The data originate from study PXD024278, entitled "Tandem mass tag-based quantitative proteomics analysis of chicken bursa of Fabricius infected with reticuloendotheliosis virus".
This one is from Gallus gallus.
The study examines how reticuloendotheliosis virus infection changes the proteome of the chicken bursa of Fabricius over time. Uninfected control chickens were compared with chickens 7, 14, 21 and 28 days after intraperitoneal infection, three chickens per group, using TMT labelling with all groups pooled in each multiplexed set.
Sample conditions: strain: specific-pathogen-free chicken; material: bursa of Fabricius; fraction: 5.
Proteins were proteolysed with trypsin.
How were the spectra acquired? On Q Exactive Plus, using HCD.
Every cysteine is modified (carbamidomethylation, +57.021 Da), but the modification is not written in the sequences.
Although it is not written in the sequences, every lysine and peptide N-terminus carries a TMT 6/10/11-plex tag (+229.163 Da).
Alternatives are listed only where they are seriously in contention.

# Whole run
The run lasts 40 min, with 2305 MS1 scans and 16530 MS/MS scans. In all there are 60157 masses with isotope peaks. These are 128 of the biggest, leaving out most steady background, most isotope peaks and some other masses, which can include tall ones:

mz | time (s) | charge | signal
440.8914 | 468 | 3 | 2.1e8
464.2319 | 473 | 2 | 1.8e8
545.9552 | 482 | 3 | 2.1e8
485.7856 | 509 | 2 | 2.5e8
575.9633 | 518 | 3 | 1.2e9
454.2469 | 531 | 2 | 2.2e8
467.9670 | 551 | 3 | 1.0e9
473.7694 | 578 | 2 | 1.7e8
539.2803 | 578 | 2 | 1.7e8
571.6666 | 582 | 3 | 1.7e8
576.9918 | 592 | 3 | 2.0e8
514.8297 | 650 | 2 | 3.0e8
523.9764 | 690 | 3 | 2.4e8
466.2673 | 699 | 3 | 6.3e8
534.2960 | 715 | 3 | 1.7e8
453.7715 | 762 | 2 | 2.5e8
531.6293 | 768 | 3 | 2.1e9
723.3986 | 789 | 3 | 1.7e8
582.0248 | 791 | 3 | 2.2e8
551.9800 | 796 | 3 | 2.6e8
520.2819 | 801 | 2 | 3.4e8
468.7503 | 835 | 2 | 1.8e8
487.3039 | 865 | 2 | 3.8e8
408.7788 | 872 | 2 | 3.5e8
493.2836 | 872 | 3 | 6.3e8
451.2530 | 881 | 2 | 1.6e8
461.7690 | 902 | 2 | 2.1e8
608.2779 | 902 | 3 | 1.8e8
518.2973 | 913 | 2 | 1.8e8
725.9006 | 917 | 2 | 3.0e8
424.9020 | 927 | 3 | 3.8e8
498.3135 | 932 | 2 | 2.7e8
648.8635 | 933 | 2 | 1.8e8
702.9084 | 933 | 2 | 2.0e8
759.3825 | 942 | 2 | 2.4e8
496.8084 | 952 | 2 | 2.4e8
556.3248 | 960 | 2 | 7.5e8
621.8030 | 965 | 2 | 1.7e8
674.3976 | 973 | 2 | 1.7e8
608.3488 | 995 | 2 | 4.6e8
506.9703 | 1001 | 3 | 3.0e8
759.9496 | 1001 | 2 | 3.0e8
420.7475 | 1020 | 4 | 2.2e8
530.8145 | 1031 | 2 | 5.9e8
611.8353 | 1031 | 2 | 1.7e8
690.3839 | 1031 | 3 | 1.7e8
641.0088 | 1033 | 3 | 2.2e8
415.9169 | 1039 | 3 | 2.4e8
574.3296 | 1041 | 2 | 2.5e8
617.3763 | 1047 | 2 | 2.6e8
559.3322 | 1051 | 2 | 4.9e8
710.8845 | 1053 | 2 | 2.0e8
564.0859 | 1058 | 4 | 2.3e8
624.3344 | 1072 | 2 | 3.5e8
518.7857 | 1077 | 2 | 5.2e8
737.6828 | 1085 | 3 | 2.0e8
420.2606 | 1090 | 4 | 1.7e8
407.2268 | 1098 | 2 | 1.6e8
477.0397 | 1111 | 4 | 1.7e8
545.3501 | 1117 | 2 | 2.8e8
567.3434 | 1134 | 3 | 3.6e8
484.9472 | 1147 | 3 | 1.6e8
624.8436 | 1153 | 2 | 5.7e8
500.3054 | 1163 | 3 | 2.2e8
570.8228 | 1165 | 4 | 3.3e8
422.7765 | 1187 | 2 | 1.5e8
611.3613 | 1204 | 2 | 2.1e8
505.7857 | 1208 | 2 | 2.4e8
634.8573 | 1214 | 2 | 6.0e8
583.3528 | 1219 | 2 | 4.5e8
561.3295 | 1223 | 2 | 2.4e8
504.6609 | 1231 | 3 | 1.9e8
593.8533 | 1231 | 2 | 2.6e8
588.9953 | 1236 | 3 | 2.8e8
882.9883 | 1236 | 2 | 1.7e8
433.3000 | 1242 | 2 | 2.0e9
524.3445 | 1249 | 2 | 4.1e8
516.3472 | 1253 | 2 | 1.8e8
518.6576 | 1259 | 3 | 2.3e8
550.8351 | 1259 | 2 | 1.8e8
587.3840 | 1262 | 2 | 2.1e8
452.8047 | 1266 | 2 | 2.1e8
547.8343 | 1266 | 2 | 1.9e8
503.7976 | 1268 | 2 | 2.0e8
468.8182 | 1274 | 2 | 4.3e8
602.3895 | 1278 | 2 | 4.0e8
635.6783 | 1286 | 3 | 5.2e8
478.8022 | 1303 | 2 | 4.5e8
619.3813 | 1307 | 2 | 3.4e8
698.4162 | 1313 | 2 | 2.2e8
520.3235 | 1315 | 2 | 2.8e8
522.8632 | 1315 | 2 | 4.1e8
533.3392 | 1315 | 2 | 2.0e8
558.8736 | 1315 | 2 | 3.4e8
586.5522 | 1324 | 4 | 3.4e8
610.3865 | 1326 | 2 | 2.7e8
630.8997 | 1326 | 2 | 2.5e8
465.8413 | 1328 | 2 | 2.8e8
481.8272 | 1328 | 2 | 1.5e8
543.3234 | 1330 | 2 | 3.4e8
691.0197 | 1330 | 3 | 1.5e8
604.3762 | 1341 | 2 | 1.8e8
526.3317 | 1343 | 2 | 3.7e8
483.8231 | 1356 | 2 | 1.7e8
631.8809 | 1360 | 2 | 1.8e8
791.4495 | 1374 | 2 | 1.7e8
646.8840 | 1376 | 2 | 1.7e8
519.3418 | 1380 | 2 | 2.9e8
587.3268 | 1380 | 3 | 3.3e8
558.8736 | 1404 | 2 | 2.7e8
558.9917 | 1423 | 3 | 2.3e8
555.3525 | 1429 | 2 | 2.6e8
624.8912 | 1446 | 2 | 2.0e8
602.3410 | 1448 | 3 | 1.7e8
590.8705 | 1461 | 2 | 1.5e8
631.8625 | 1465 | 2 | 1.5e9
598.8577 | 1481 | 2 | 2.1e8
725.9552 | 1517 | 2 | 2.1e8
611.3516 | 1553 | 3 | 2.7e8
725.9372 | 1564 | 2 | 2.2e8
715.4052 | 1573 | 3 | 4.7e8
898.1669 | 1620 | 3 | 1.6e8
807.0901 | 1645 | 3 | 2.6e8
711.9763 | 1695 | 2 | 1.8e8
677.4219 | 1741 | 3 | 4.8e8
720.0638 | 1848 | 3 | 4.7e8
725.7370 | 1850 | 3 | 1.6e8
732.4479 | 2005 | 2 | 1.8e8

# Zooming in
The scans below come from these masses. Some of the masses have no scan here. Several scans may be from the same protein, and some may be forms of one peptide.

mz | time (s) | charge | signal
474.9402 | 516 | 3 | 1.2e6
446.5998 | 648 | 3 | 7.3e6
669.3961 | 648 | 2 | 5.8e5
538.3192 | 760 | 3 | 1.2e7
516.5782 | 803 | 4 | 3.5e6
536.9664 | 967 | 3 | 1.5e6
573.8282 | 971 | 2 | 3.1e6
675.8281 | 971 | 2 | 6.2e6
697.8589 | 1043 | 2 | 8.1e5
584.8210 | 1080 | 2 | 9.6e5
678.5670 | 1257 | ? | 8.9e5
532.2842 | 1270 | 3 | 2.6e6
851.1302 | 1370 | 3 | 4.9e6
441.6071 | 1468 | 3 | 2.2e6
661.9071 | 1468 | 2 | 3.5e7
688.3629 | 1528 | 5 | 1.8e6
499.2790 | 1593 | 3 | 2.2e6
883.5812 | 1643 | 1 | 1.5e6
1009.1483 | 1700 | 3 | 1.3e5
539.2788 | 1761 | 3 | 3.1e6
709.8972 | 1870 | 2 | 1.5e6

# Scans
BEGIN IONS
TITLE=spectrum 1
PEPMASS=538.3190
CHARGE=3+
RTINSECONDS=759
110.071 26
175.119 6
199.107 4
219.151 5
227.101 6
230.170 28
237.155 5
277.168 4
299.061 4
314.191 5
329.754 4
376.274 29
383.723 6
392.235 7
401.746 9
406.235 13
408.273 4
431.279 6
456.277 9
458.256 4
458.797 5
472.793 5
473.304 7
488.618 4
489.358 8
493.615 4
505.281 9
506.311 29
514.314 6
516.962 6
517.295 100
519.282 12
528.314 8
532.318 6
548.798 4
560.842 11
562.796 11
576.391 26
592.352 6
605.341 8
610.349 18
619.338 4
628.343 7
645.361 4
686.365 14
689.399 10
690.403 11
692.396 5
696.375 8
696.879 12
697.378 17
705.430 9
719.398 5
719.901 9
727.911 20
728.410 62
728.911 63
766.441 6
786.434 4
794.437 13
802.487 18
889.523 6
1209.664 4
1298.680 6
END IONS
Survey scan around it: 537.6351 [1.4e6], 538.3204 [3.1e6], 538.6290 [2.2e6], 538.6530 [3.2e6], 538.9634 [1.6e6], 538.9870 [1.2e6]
Best hit: SRPGPSPESIK
Assignment confidence: 0.99
Interpreted peaks: 376.274 (y1); 489.358 (y2); 576.391 (y3); 705.430 (y4); 802.487 (y5); 401.746 (y5++); 889.523 (y6); 473.304 (b2); 237.155 (b2++); 314.191 (b4++); 406.235 (b6++); 519.282 (b8++); 562.796 (b9++); 619.338 (b10++); 456.277 (b2-NH3); 277.168 (b3-NH3++); 610.349 (b4-NH3); 794.437 (b6-NH3); 532.318 (precursor-H2O+++); 230.170 (intact tag)

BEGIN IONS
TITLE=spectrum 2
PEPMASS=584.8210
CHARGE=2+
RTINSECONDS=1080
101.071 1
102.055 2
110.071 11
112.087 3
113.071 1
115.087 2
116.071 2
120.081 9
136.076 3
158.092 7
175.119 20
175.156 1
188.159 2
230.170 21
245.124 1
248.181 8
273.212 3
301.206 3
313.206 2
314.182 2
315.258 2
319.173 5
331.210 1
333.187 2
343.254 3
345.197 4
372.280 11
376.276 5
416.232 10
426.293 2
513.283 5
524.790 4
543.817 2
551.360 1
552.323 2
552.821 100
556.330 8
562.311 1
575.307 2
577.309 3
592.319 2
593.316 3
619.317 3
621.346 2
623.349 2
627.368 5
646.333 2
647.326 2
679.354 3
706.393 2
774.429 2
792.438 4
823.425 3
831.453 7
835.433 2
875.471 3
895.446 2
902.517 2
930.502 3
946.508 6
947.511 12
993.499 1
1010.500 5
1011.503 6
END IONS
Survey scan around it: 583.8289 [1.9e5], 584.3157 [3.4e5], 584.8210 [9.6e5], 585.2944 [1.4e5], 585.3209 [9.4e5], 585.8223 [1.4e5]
Best hit: M(+15.99)ISNFGVR
Assignment confidence: 0.90
Interpreted peaks: 175.119 (y1); 331.210 (y3); 592.319 (y5); 679.354 (y6); 792.438 (y7); 895.446 (b6); 158.092 (y1-NH3); 314.182 (y3-NH3); 774.429 (y7-H2O); 426.293 (b2-CH4SO); 627.368 (b4-CH4SO); 831.453 (b6-CH4SO); 552.821 (precursor-CH4SO++); 112.087 (immonium R-NH3); 120.081 (immonium F); 230.170 (intact tag)

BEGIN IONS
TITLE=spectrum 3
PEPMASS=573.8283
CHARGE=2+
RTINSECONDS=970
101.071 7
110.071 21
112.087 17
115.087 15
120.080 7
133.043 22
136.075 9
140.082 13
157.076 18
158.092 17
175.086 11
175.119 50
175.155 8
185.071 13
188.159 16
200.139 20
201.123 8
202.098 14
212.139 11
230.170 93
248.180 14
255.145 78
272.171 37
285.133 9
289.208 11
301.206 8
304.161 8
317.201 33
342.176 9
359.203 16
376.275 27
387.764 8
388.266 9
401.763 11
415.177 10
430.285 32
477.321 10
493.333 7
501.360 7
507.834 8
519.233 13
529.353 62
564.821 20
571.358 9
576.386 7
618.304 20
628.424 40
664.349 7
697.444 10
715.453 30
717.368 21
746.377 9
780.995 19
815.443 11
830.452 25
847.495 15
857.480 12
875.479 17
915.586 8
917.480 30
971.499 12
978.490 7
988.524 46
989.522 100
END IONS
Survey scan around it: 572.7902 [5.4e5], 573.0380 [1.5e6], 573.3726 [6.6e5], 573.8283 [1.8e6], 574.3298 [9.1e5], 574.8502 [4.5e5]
Best hit: SLVVSCPR
Assignment confidence: 0.99
Interpreted peaks: 175.119 (y1); 272.171 (y2); 519.233 (y4); 618.304 (y5); 717.368 (y6); 830.452 (y7); 317.201 (b1); 430.285 (b2); 529.353 (b3); 628.424 (b4); 715.453 (b5); 875.479 (b6); 158.092 (y1-NH3); 255.145 (y2-NH3); 415.177 (y3-NH3); 697.444 (b5-H2O); 857.480 (b6-H2O); 289.208 (a1); 501.360 (a3); 564.821 (precursor-H2O++); 112.087 (immonium R-NH3); 133.043 (immonium C(cam)); 230.170 (intact tag)

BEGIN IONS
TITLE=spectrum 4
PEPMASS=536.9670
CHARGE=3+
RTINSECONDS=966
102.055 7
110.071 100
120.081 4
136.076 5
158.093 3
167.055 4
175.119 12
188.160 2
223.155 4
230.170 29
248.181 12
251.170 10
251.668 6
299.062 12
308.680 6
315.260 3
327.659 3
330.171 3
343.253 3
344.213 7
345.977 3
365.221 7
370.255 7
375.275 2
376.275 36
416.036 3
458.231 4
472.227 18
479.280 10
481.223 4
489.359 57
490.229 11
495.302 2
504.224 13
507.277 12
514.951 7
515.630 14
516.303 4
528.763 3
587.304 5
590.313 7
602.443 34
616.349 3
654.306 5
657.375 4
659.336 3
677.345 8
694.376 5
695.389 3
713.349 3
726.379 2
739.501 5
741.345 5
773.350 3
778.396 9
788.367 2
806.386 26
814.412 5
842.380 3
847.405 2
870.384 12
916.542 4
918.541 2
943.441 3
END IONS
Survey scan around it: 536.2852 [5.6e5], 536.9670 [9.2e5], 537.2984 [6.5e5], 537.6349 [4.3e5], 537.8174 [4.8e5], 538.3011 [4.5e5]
Best hit: NYM(+15.99)SEHLLK
Assignment confidence: 0.99
Interpreted peaks: 376.275 (y1); 489.359 (y2); 602.443 (y3); 739.501 (y4); 370.255 (y4++); 344.213 (b1); 507.277 (b2); 654.306 (b3); 741.345 (b4); 870.384 (b5); 504.224 (b6++); 590.313 (b3-CH4SO); 677.345 (b4-CH4SO); 806.386 (b5-CH4SO); 943.441 (b6-CH4SO); 479.280 (a2); 713.349 (a4); 515.630 (precursor-CH4SO+++); 102.055 (immonium E); 110.071 (immonium H); 136.076 (immonium Y); 230.170 (intact tag)

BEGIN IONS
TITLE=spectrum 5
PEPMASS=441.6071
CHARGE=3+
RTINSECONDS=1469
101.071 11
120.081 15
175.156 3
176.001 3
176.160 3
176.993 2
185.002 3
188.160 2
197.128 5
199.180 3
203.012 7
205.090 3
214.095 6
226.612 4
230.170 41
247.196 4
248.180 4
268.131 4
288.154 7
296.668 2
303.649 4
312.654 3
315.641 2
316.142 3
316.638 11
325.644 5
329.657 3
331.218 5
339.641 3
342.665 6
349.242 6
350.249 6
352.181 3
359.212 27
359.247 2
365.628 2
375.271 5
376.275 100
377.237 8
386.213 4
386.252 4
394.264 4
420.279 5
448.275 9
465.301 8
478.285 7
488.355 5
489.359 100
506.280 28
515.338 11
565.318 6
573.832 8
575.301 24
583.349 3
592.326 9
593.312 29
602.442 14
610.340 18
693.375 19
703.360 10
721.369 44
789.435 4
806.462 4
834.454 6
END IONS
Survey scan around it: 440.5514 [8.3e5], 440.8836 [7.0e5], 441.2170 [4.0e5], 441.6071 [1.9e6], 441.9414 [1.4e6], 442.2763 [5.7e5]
Best hit: EFSQIIK
Assignment confidence: 0.99
Interpreted peaks: 376.275 (y1); 489.359 (y2); 602.442 (y3); 359.212 (b1); 506.280 (b2); 593.312 (b3); 721.369 (b4); 834.454 (b5); 359.247 (y1-NH3); 575.301 (b3-H2O); 703.360 (b4-H2O); 331.218 (a1); 478.285 (a2); 565.318 (a3); 693.375 (a4); 806.462 (a5); 101.071 (immonium Q); 120.081 (immonium F); 230.170 (intact tag)

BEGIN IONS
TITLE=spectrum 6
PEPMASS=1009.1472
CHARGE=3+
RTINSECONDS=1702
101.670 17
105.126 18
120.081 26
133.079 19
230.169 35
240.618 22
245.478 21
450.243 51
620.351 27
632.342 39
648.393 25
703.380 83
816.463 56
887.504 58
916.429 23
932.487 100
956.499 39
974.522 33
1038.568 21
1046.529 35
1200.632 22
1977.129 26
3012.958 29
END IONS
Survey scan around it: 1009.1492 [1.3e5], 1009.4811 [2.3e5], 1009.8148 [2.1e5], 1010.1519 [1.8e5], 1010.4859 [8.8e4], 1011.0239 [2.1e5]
Best hit: SVSEALASFN(+0.98)GNQEEADNPNTGIGAFR
Assignment confidence: 0.70
Runners-up: SVSEALASFNGN(+0.98)QEEADNPNTGIGAFR - 0.15
Interpreted peaks (first sequence): 450.243 (y4); 620.351 (y6); 932.487 (y9); 1046.529 (y10); 632.342 (b4); 703.380 (b5); 816.463 (b6); 887.504 (b7); 974.522 (b8); 120.081 (immonium F); 230.169 (intact tag)

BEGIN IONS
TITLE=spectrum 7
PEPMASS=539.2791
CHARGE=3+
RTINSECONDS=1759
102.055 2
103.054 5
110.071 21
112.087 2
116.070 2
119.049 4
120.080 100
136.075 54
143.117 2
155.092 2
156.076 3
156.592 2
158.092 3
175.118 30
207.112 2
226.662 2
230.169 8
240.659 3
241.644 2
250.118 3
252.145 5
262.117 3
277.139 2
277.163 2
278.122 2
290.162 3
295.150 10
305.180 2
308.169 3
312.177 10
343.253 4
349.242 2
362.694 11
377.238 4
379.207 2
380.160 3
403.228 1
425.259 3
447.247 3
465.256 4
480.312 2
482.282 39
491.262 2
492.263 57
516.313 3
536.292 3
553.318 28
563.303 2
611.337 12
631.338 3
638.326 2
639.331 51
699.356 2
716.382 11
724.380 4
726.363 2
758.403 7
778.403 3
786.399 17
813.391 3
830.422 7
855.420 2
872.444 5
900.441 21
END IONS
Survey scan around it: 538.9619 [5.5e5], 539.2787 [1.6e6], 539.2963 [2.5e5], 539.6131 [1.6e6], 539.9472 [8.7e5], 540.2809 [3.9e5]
Best hit: FDFFNYAGIHR
Assignment confidence: 0.99
Interpreted peaks: 175.118 (y1); 312.177 (y2); 156.592 (y2++); 425.259 (y3); 482.282 (y4); 241.644 (y4++); 553.318 (y5); 277.163 (y5++); 716.382 (y6); 830.422 (y7); 377.238 (b1); 492.263 (b2); 639.331 (b3); 786.399 (b4); 900.441 (b5); 158.092 (y1-NH3); 295.150 (y2-NH3); 465.256 (y4-NH3); 536.292 (y5-NH3); 699.356 (y6-NH3); 813.391 (y7-NH3); 349.242 (a1); 611.337 (a3); 758.403 (a4); 872.444 (a5); 262.117 (int(FN)); 308.169 (int(GIH)); 379.207 (int(AGIH)); 110.071 (immonium H); 112.087 (immonium R-NH3); 120.080 (immonium F); 136.075 (immonium Y); 230.169 (intact tag)

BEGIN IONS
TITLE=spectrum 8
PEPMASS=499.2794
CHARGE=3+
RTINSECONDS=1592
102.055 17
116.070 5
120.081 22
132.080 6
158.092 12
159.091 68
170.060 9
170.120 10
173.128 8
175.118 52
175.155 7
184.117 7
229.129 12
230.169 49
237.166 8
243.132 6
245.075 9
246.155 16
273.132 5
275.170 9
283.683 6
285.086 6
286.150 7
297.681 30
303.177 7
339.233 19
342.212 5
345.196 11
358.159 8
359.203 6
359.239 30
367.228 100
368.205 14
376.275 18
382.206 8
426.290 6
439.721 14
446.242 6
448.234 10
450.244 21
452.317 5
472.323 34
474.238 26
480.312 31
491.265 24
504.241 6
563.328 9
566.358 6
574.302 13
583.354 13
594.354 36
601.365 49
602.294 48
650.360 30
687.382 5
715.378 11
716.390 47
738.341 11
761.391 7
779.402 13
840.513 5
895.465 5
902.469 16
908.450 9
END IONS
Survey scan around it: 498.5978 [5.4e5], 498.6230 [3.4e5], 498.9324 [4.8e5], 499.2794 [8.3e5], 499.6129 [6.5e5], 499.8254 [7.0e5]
Best hit: HINWDELLAR
Assignment confidence: 0.99
Interpreted peaks: 175.118 (y1); 246.155 (y2); 359.239 (y3); 472.323 (y4); 601.365 (y5); 716.390 (y6); 902.469 (y7); 367.228 (b1); 184.117 (b1++); 480.312 (b2); 594.354 (b3); 297.681 (b3++); 895.465 (b5); 448.234 (b5++); 158.092 (y1-NH3); 229.129 (y2-NH3); 342.212 (y3-NH3); 583.354 (y5-H2O); 382.206 (b4-NH3++); 439.721 (b5-NH3++); 504.241 (b6-NH3++); 339.233 (a1); 452.317 (a2); 566.358 (a3); 243.132 (int(EL)); 245.075 (int(DE)); 358.159 (int(DEL)); 102.055 (immonium E); 159.091 (immonium W); 230.169 (intact tag)

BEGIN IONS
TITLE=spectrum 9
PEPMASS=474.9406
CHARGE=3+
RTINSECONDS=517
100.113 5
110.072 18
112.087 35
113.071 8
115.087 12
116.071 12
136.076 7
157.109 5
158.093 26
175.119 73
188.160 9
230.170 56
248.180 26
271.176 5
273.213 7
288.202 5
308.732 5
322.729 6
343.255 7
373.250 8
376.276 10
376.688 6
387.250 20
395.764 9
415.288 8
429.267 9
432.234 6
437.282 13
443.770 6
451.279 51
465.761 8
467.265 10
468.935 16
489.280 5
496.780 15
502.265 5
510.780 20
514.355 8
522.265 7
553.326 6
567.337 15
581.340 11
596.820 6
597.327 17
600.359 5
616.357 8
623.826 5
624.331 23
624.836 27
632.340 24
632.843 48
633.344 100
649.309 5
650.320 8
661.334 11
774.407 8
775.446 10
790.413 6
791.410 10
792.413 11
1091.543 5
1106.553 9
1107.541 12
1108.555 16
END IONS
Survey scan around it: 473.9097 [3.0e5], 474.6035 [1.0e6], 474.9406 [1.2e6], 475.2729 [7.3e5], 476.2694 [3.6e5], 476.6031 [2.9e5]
Best hit: GKEQPYSR
Assignment confidence: 0.95
Interpreted peaks: 175.119 (y1); 522.265 (y4); 650.320 (y5); 322.729 (b2++); 387.250 (b3++); 451.279 (b4++); 581.340 (b6++); 157.109 (y1-H2O); 158.093 (y1-NH3); 468.935 (precursor-H2O+++); 112.087 (immonium R-NH3); 136.076 (immonium Y); 230.170 (intact tag)

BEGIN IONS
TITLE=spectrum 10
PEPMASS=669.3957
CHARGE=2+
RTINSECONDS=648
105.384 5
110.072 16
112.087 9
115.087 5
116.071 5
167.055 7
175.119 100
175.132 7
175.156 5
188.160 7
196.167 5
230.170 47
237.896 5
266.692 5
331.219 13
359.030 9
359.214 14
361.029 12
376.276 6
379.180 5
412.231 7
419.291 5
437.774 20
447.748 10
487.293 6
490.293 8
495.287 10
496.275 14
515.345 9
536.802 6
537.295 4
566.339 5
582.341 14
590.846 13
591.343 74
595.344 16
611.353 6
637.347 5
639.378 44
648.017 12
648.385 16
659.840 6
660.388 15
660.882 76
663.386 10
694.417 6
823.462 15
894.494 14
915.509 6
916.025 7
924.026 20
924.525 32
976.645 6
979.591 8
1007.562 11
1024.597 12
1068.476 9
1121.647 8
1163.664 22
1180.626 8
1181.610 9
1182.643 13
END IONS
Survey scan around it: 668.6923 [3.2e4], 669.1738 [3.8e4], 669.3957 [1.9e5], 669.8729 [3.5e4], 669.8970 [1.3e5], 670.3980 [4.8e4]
Best hit: EHVVEALRR
Assignment confidence: 0.99
Interpreted peaks: 175.119 (y1); 331.219 (y2); 515.345 (y4); 979.591 (y8); 490.293 (y8++); 359.214 (b1); 496.275 (b2); 595.344 (b3); 694.417 (b4); 823.462 (b5); 412.231 (b5++); 894.494 (b6); 447.748 (b6++); 1007.562 (b7); 1163.664 (b8); 582.341 (b8++); 495.287 (b7-H2O++); 660.388 (precursor-H2O++); 660.882 (precursor-NH3++); 110.072 (immonium H); 112.087 (immonium R-NH3); 230.170 (intact tag)

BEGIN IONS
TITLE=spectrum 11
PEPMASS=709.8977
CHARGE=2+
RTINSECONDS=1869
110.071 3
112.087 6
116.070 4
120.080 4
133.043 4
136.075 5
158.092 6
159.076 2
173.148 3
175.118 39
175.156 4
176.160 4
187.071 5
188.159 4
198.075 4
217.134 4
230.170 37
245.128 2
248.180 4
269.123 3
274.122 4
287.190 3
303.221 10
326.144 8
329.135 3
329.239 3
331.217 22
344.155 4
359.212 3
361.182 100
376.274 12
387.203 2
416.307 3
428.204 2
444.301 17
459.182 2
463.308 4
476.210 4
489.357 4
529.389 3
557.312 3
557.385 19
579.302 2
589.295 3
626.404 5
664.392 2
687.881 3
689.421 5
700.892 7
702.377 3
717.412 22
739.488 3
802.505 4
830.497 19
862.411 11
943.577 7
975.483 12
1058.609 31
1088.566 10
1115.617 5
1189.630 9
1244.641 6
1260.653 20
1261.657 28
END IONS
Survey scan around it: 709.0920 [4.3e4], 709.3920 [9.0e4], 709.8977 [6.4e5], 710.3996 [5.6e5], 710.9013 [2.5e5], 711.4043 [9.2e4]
Best hit: TLLCLLDGER
Assignment confidence: 0.99
Interpreted peaks: 175.118 (y1); 361.182 (y3); 476.210 (y4); 589.295 (y5); 702.377 (y6); 862.411 (y7); 975.483 (y8); 1088.566 (y9); 331.217 (b1); 444.301 (b2); 557.385 (b3); 717.412 (b4); 830.497 (b5); 943.577 (b6); 1058.609 (b7); 1115.617 (b8); 158.092 (y1-NH3); 344.155 (y3-NH3); 459.182 (y4-NH3); 303.221 (a1); 416.307 (a2); 529.389 (a3); 689.421 (a4); 802.505 (a5); 700.892 (precursor-H2O++); 159.076 (int(GE-CO)); 187.071 (int(GE)); 274.122 (int(LC)); 387.203 (int(LLC)); 112.087 (immonium R-NH3); 133.043 (immonium C(cam)); 230.170 (intact tag)

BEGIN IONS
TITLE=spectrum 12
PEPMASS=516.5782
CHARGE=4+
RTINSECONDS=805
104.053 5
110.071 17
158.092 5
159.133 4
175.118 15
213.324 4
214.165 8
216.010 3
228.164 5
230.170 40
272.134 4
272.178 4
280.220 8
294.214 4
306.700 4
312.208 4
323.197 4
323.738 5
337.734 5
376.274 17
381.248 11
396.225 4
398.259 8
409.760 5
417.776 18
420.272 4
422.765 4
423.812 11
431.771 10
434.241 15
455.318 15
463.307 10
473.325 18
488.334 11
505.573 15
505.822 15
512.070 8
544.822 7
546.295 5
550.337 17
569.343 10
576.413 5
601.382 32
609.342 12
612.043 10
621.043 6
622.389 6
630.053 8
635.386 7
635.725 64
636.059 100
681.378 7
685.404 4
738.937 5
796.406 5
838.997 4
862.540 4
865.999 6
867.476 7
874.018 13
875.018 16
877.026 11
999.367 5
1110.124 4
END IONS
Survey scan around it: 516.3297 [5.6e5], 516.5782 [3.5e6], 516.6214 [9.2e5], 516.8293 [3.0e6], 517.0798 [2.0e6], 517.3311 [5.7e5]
Best hit: KSSTPEEIKK
Assignment confidence: 0.99
Interpreted peaks: 376.274 (y1); 423.812 (y3++); 488.334 (y4++); 601.382 (y6++); 738.937 (y9++); 337.734 (b2++); 381.248 (b3++); 862.540 (b4); 431.771 (b4++); 544.822 (b6++); 609.342 (b7++); 422.765 (b4-H2O++); 512.070 (precursor-H2O++++); 230.170 (intact tag)

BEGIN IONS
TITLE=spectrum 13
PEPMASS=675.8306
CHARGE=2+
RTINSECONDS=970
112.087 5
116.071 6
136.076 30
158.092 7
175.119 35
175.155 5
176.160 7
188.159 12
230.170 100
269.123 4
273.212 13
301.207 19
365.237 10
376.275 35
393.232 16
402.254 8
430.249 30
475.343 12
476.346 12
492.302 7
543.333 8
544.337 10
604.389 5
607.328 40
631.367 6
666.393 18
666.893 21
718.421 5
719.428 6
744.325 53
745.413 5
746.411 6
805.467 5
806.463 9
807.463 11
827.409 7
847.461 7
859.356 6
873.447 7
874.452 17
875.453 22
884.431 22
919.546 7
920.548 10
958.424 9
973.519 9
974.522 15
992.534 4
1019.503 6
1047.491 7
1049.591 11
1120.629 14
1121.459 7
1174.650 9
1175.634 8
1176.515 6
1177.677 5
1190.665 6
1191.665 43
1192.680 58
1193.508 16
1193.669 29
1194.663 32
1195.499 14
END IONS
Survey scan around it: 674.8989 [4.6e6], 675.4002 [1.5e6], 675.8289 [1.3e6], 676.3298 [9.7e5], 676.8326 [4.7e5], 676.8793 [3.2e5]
Best hit: YVDYGGYER
Assignment confidence: 0.99
Interpreted peaks: 175.119 (y1); 744.325 (y6); 859.356 (y7); 958.424 (y8); 393.232 (b1); 492.302 (b2); 607.328 (b3); 827.409 (b5); 884.431 (b6); 1047.491 (b7); 158.092 (y1-NH3); 365.237 (a1); 1019.503 (a7); 112.087 (immonium R-NH3); 136.076 (immonium Y); 230.170 (intact tag)

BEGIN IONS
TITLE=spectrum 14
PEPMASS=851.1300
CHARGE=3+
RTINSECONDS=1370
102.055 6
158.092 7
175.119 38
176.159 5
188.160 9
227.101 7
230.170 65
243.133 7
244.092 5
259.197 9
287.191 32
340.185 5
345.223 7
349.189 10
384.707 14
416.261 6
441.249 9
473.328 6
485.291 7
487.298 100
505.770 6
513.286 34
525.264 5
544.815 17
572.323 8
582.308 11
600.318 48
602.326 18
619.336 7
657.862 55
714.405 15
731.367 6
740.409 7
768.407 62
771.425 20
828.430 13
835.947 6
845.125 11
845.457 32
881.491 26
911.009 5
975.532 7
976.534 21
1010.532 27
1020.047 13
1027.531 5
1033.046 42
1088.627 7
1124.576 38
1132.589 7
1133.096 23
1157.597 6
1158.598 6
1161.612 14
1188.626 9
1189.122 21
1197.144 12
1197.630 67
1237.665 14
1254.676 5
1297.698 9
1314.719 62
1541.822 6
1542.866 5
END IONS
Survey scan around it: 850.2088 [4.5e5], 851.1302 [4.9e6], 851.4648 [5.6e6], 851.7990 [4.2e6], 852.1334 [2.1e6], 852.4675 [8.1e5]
Best hit: GPESPALENLPEKEDAAGLR
Assignment confidence: 0.99
Interpreted peaks: 175.119 (y1); 345.223 (y3); 416.261 (y4); 487.298 (y5); 602.326 (y6); 731.367 (y7); 1088.627 (y8); 544.815 (y8++); 1314.719 (y10); 657.862 (y10++); 714.405 (y11++); 771.425 (y12++); 835.947 (y13++); 976.534 (y16++); 1020.047 (y17++); 1133.096 (y19++); 287.191 (b1); 513.286 (b3); 600.318 (b4); 768.407 (b6); 881.491 (b7); 1010.532 (b8); 1124.576 (b9); 1237.665 (b10); 911.009 (b13++); 975.532 (b14++); 1033.046 (b15++); 1132.589 (b18++); 158.092 (y1-NH3); 1297.698 (y10-NH3); 582.308 (b4-H2O); 259.197 (a1); 485.291 (a3); 572.323 (a4); 740.409 (a6); 845.125 (precursor-H2O+++); 845.457 (precursor-NH3+++); 227.101 (int(PE)); 243.133 (int(LE)); 244.092 (int(EN)); 340.185 (int(LPE)); 525.264 (int(PALEN)); 828.430 (int(PEKED)); 102.055 (immonium E); 230.170 (intact tag)

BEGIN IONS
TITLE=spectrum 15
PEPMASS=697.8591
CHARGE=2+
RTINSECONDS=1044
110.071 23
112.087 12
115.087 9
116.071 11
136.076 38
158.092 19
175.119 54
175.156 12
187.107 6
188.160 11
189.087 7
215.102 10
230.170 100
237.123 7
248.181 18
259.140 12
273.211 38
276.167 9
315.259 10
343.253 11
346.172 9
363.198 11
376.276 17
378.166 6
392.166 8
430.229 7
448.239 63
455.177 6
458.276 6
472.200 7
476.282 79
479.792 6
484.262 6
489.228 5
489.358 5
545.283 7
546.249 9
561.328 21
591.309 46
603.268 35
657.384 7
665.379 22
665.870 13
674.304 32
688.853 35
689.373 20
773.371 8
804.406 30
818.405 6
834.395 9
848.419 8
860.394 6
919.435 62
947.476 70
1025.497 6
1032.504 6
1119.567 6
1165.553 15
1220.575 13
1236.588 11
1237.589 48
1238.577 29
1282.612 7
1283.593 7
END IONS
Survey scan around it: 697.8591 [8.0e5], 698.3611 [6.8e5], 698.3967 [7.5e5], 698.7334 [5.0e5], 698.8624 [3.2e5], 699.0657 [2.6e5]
Best hit: W(+31.99)LQDDLSTR
Assignment confidence: 0.90
Interpreted peaks: 175.119 (y1); 276.167 (y2); 363.198 (y3); 476.282 (y4); 591.309 (y5); 834.395 (y7); 947.476 (y8); 448.239 (b1); 561.328 (b2); 689.373 (b3); 804.406 (b4); 919.435 (b5); 1032.504 (b6); 1119.567 (b7); 158.092 (y1-NH3); 259.140 (y2-NH3); 346.172 (y3-NH3); 458.276 (y4-H2O); 688.853 (precursor-H2O++); 189.087 (int(ST)); 472.200 (int(LQDD)); 112.087 (immonium R-NH3); 230.170 (intact tag)

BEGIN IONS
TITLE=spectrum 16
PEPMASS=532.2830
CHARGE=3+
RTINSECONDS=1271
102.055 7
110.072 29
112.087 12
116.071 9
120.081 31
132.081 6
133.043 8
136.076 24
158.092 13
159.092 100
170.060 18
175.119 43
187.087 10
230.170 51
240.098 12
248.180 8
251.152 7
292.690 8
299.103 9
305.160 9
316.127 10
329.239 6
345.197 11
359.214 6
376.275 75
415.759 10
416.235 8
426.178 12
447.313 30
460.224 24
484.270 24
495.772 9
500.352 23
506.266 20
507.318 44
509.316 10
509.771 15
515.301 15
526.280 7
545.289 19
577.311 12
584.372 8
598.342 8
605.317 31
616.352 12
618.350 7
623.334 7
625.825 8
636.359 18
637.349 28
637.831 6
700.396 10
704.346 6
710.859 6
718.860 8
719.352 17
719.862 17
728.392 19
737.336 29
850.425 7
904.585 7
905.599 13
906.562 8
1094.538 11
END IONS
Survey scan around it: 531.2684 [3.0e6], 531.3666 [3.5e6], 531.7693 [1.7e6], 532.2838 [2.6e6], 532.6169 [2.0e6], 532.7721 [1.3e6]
Best hit: DRPFICAPSFR
Assignment confidence: 0.99
Interpreted peaks: 175.119 (y1); 506.266 (y4); 577.311 (y5); 737.336 (y6); 850.425 (y7); 1094.538 (y9); 625.825 (y10++); 345.197 (b1); 251.152 (b2++); 598.342 (b3); 509.771 (b6++); 545.289 (b7++); 710.859 (b10++); 158.092 (y1-NH3); 305.160 (y2-NH3); 484.270 (b2-NH3); 728.392 (b4-NH3); 526.280 (precursor-H2O+++); 112.087 (immonium R-NH3); 120.081 (immonium F); 133.043 (immonium C(cam)); 230.170 (intact tag)

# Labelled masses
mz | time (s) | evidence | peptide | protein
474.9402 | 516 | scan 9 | GKEQPYSR | ZC3H4
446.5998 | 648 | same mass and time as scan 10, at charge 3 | EHVVEALRR | RPL10
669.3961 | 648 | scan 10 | EHVVEALRR | RPL10
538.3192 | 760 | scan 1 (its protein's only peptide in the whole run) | SRPGPSPESIK | DDX54 (rests on one peptide)
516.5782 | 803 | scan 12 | KSSTPEEIKK | CFL2
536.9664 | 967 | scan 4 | NYM(+15.99)SEHLLK | Serine/threonine-protein kinase PLK (Q5ZJ36)
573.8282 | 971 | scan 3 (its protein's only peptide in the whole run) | SLVVSCPR | NBN (rests on one peptide)
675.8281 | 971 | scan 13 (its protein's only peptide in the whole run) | YVDYGGYER | AKAP1 (rests on one peptide)
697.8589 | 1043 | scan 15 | W(+31.99)LQDDLSTR | GUSB
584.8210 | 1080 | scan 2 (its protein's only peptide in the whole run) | M(+15.99)ISNFGVR | Glyoxylate reductase/hydroxypyruvate reductase (A0A8V0Y4H3) (rests on one peptide)
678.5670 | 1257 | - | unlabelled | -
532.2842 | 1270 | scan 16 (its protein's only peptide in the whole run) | DRPFICAPSFR | ChALK5 (rests on one peptide)
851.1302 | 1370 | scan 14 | GPESPALENLPEKEDAAGLR | Serine/threonine-protein kinase PLK (Q5ZJ36)
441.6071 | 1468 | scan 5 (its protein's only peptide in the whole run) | EFSQIIK | Fumarate hydratase, mitochondrial (A0A8V0Y9B0) (rests on one peptide)
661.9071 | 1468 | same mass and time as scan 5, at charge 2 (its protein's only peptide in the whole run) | EFSQIIK | Fumarate hydratase, mitochondrial (A0A8V0Y9B0) (rests on one peptide)
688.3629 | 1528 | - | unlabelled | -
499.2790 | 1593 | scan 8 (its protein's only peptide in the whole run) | HINWDELLAR | Ribosomal protein S6 kinase (Q5ZLW5) (rests on one peptide)
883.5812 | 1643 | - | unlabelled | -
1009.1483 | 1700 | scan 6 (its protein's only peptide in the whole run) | SVSEALASFN(+0.98)GNQEEADNPNTGIGAFR (uncertain) | Limb and CNS expressed 1 like (A0A8V1ADQ4) (rests on one peptide)
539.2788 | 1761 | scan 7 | FDFFNYAGIHR | GUSB
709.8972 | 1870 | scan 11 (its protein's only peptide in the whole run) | TLLCLLDGER | RNF213 (rests on one peptide)

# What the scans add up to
- Scans 4 and 14: 2 peptides of Serine/threonine-protein kinase PLK (RCJMB04_20p15, Q5ZJ36). These scans cover residues 336-355 and 475-483 of its 595 residues.
- Scans 7 and 15: 2 peptides of Beta-glucuronidase (GUSB, A0A1L1RSD2). These scans cover residues 121-129 and 216-226 of its 670 residues.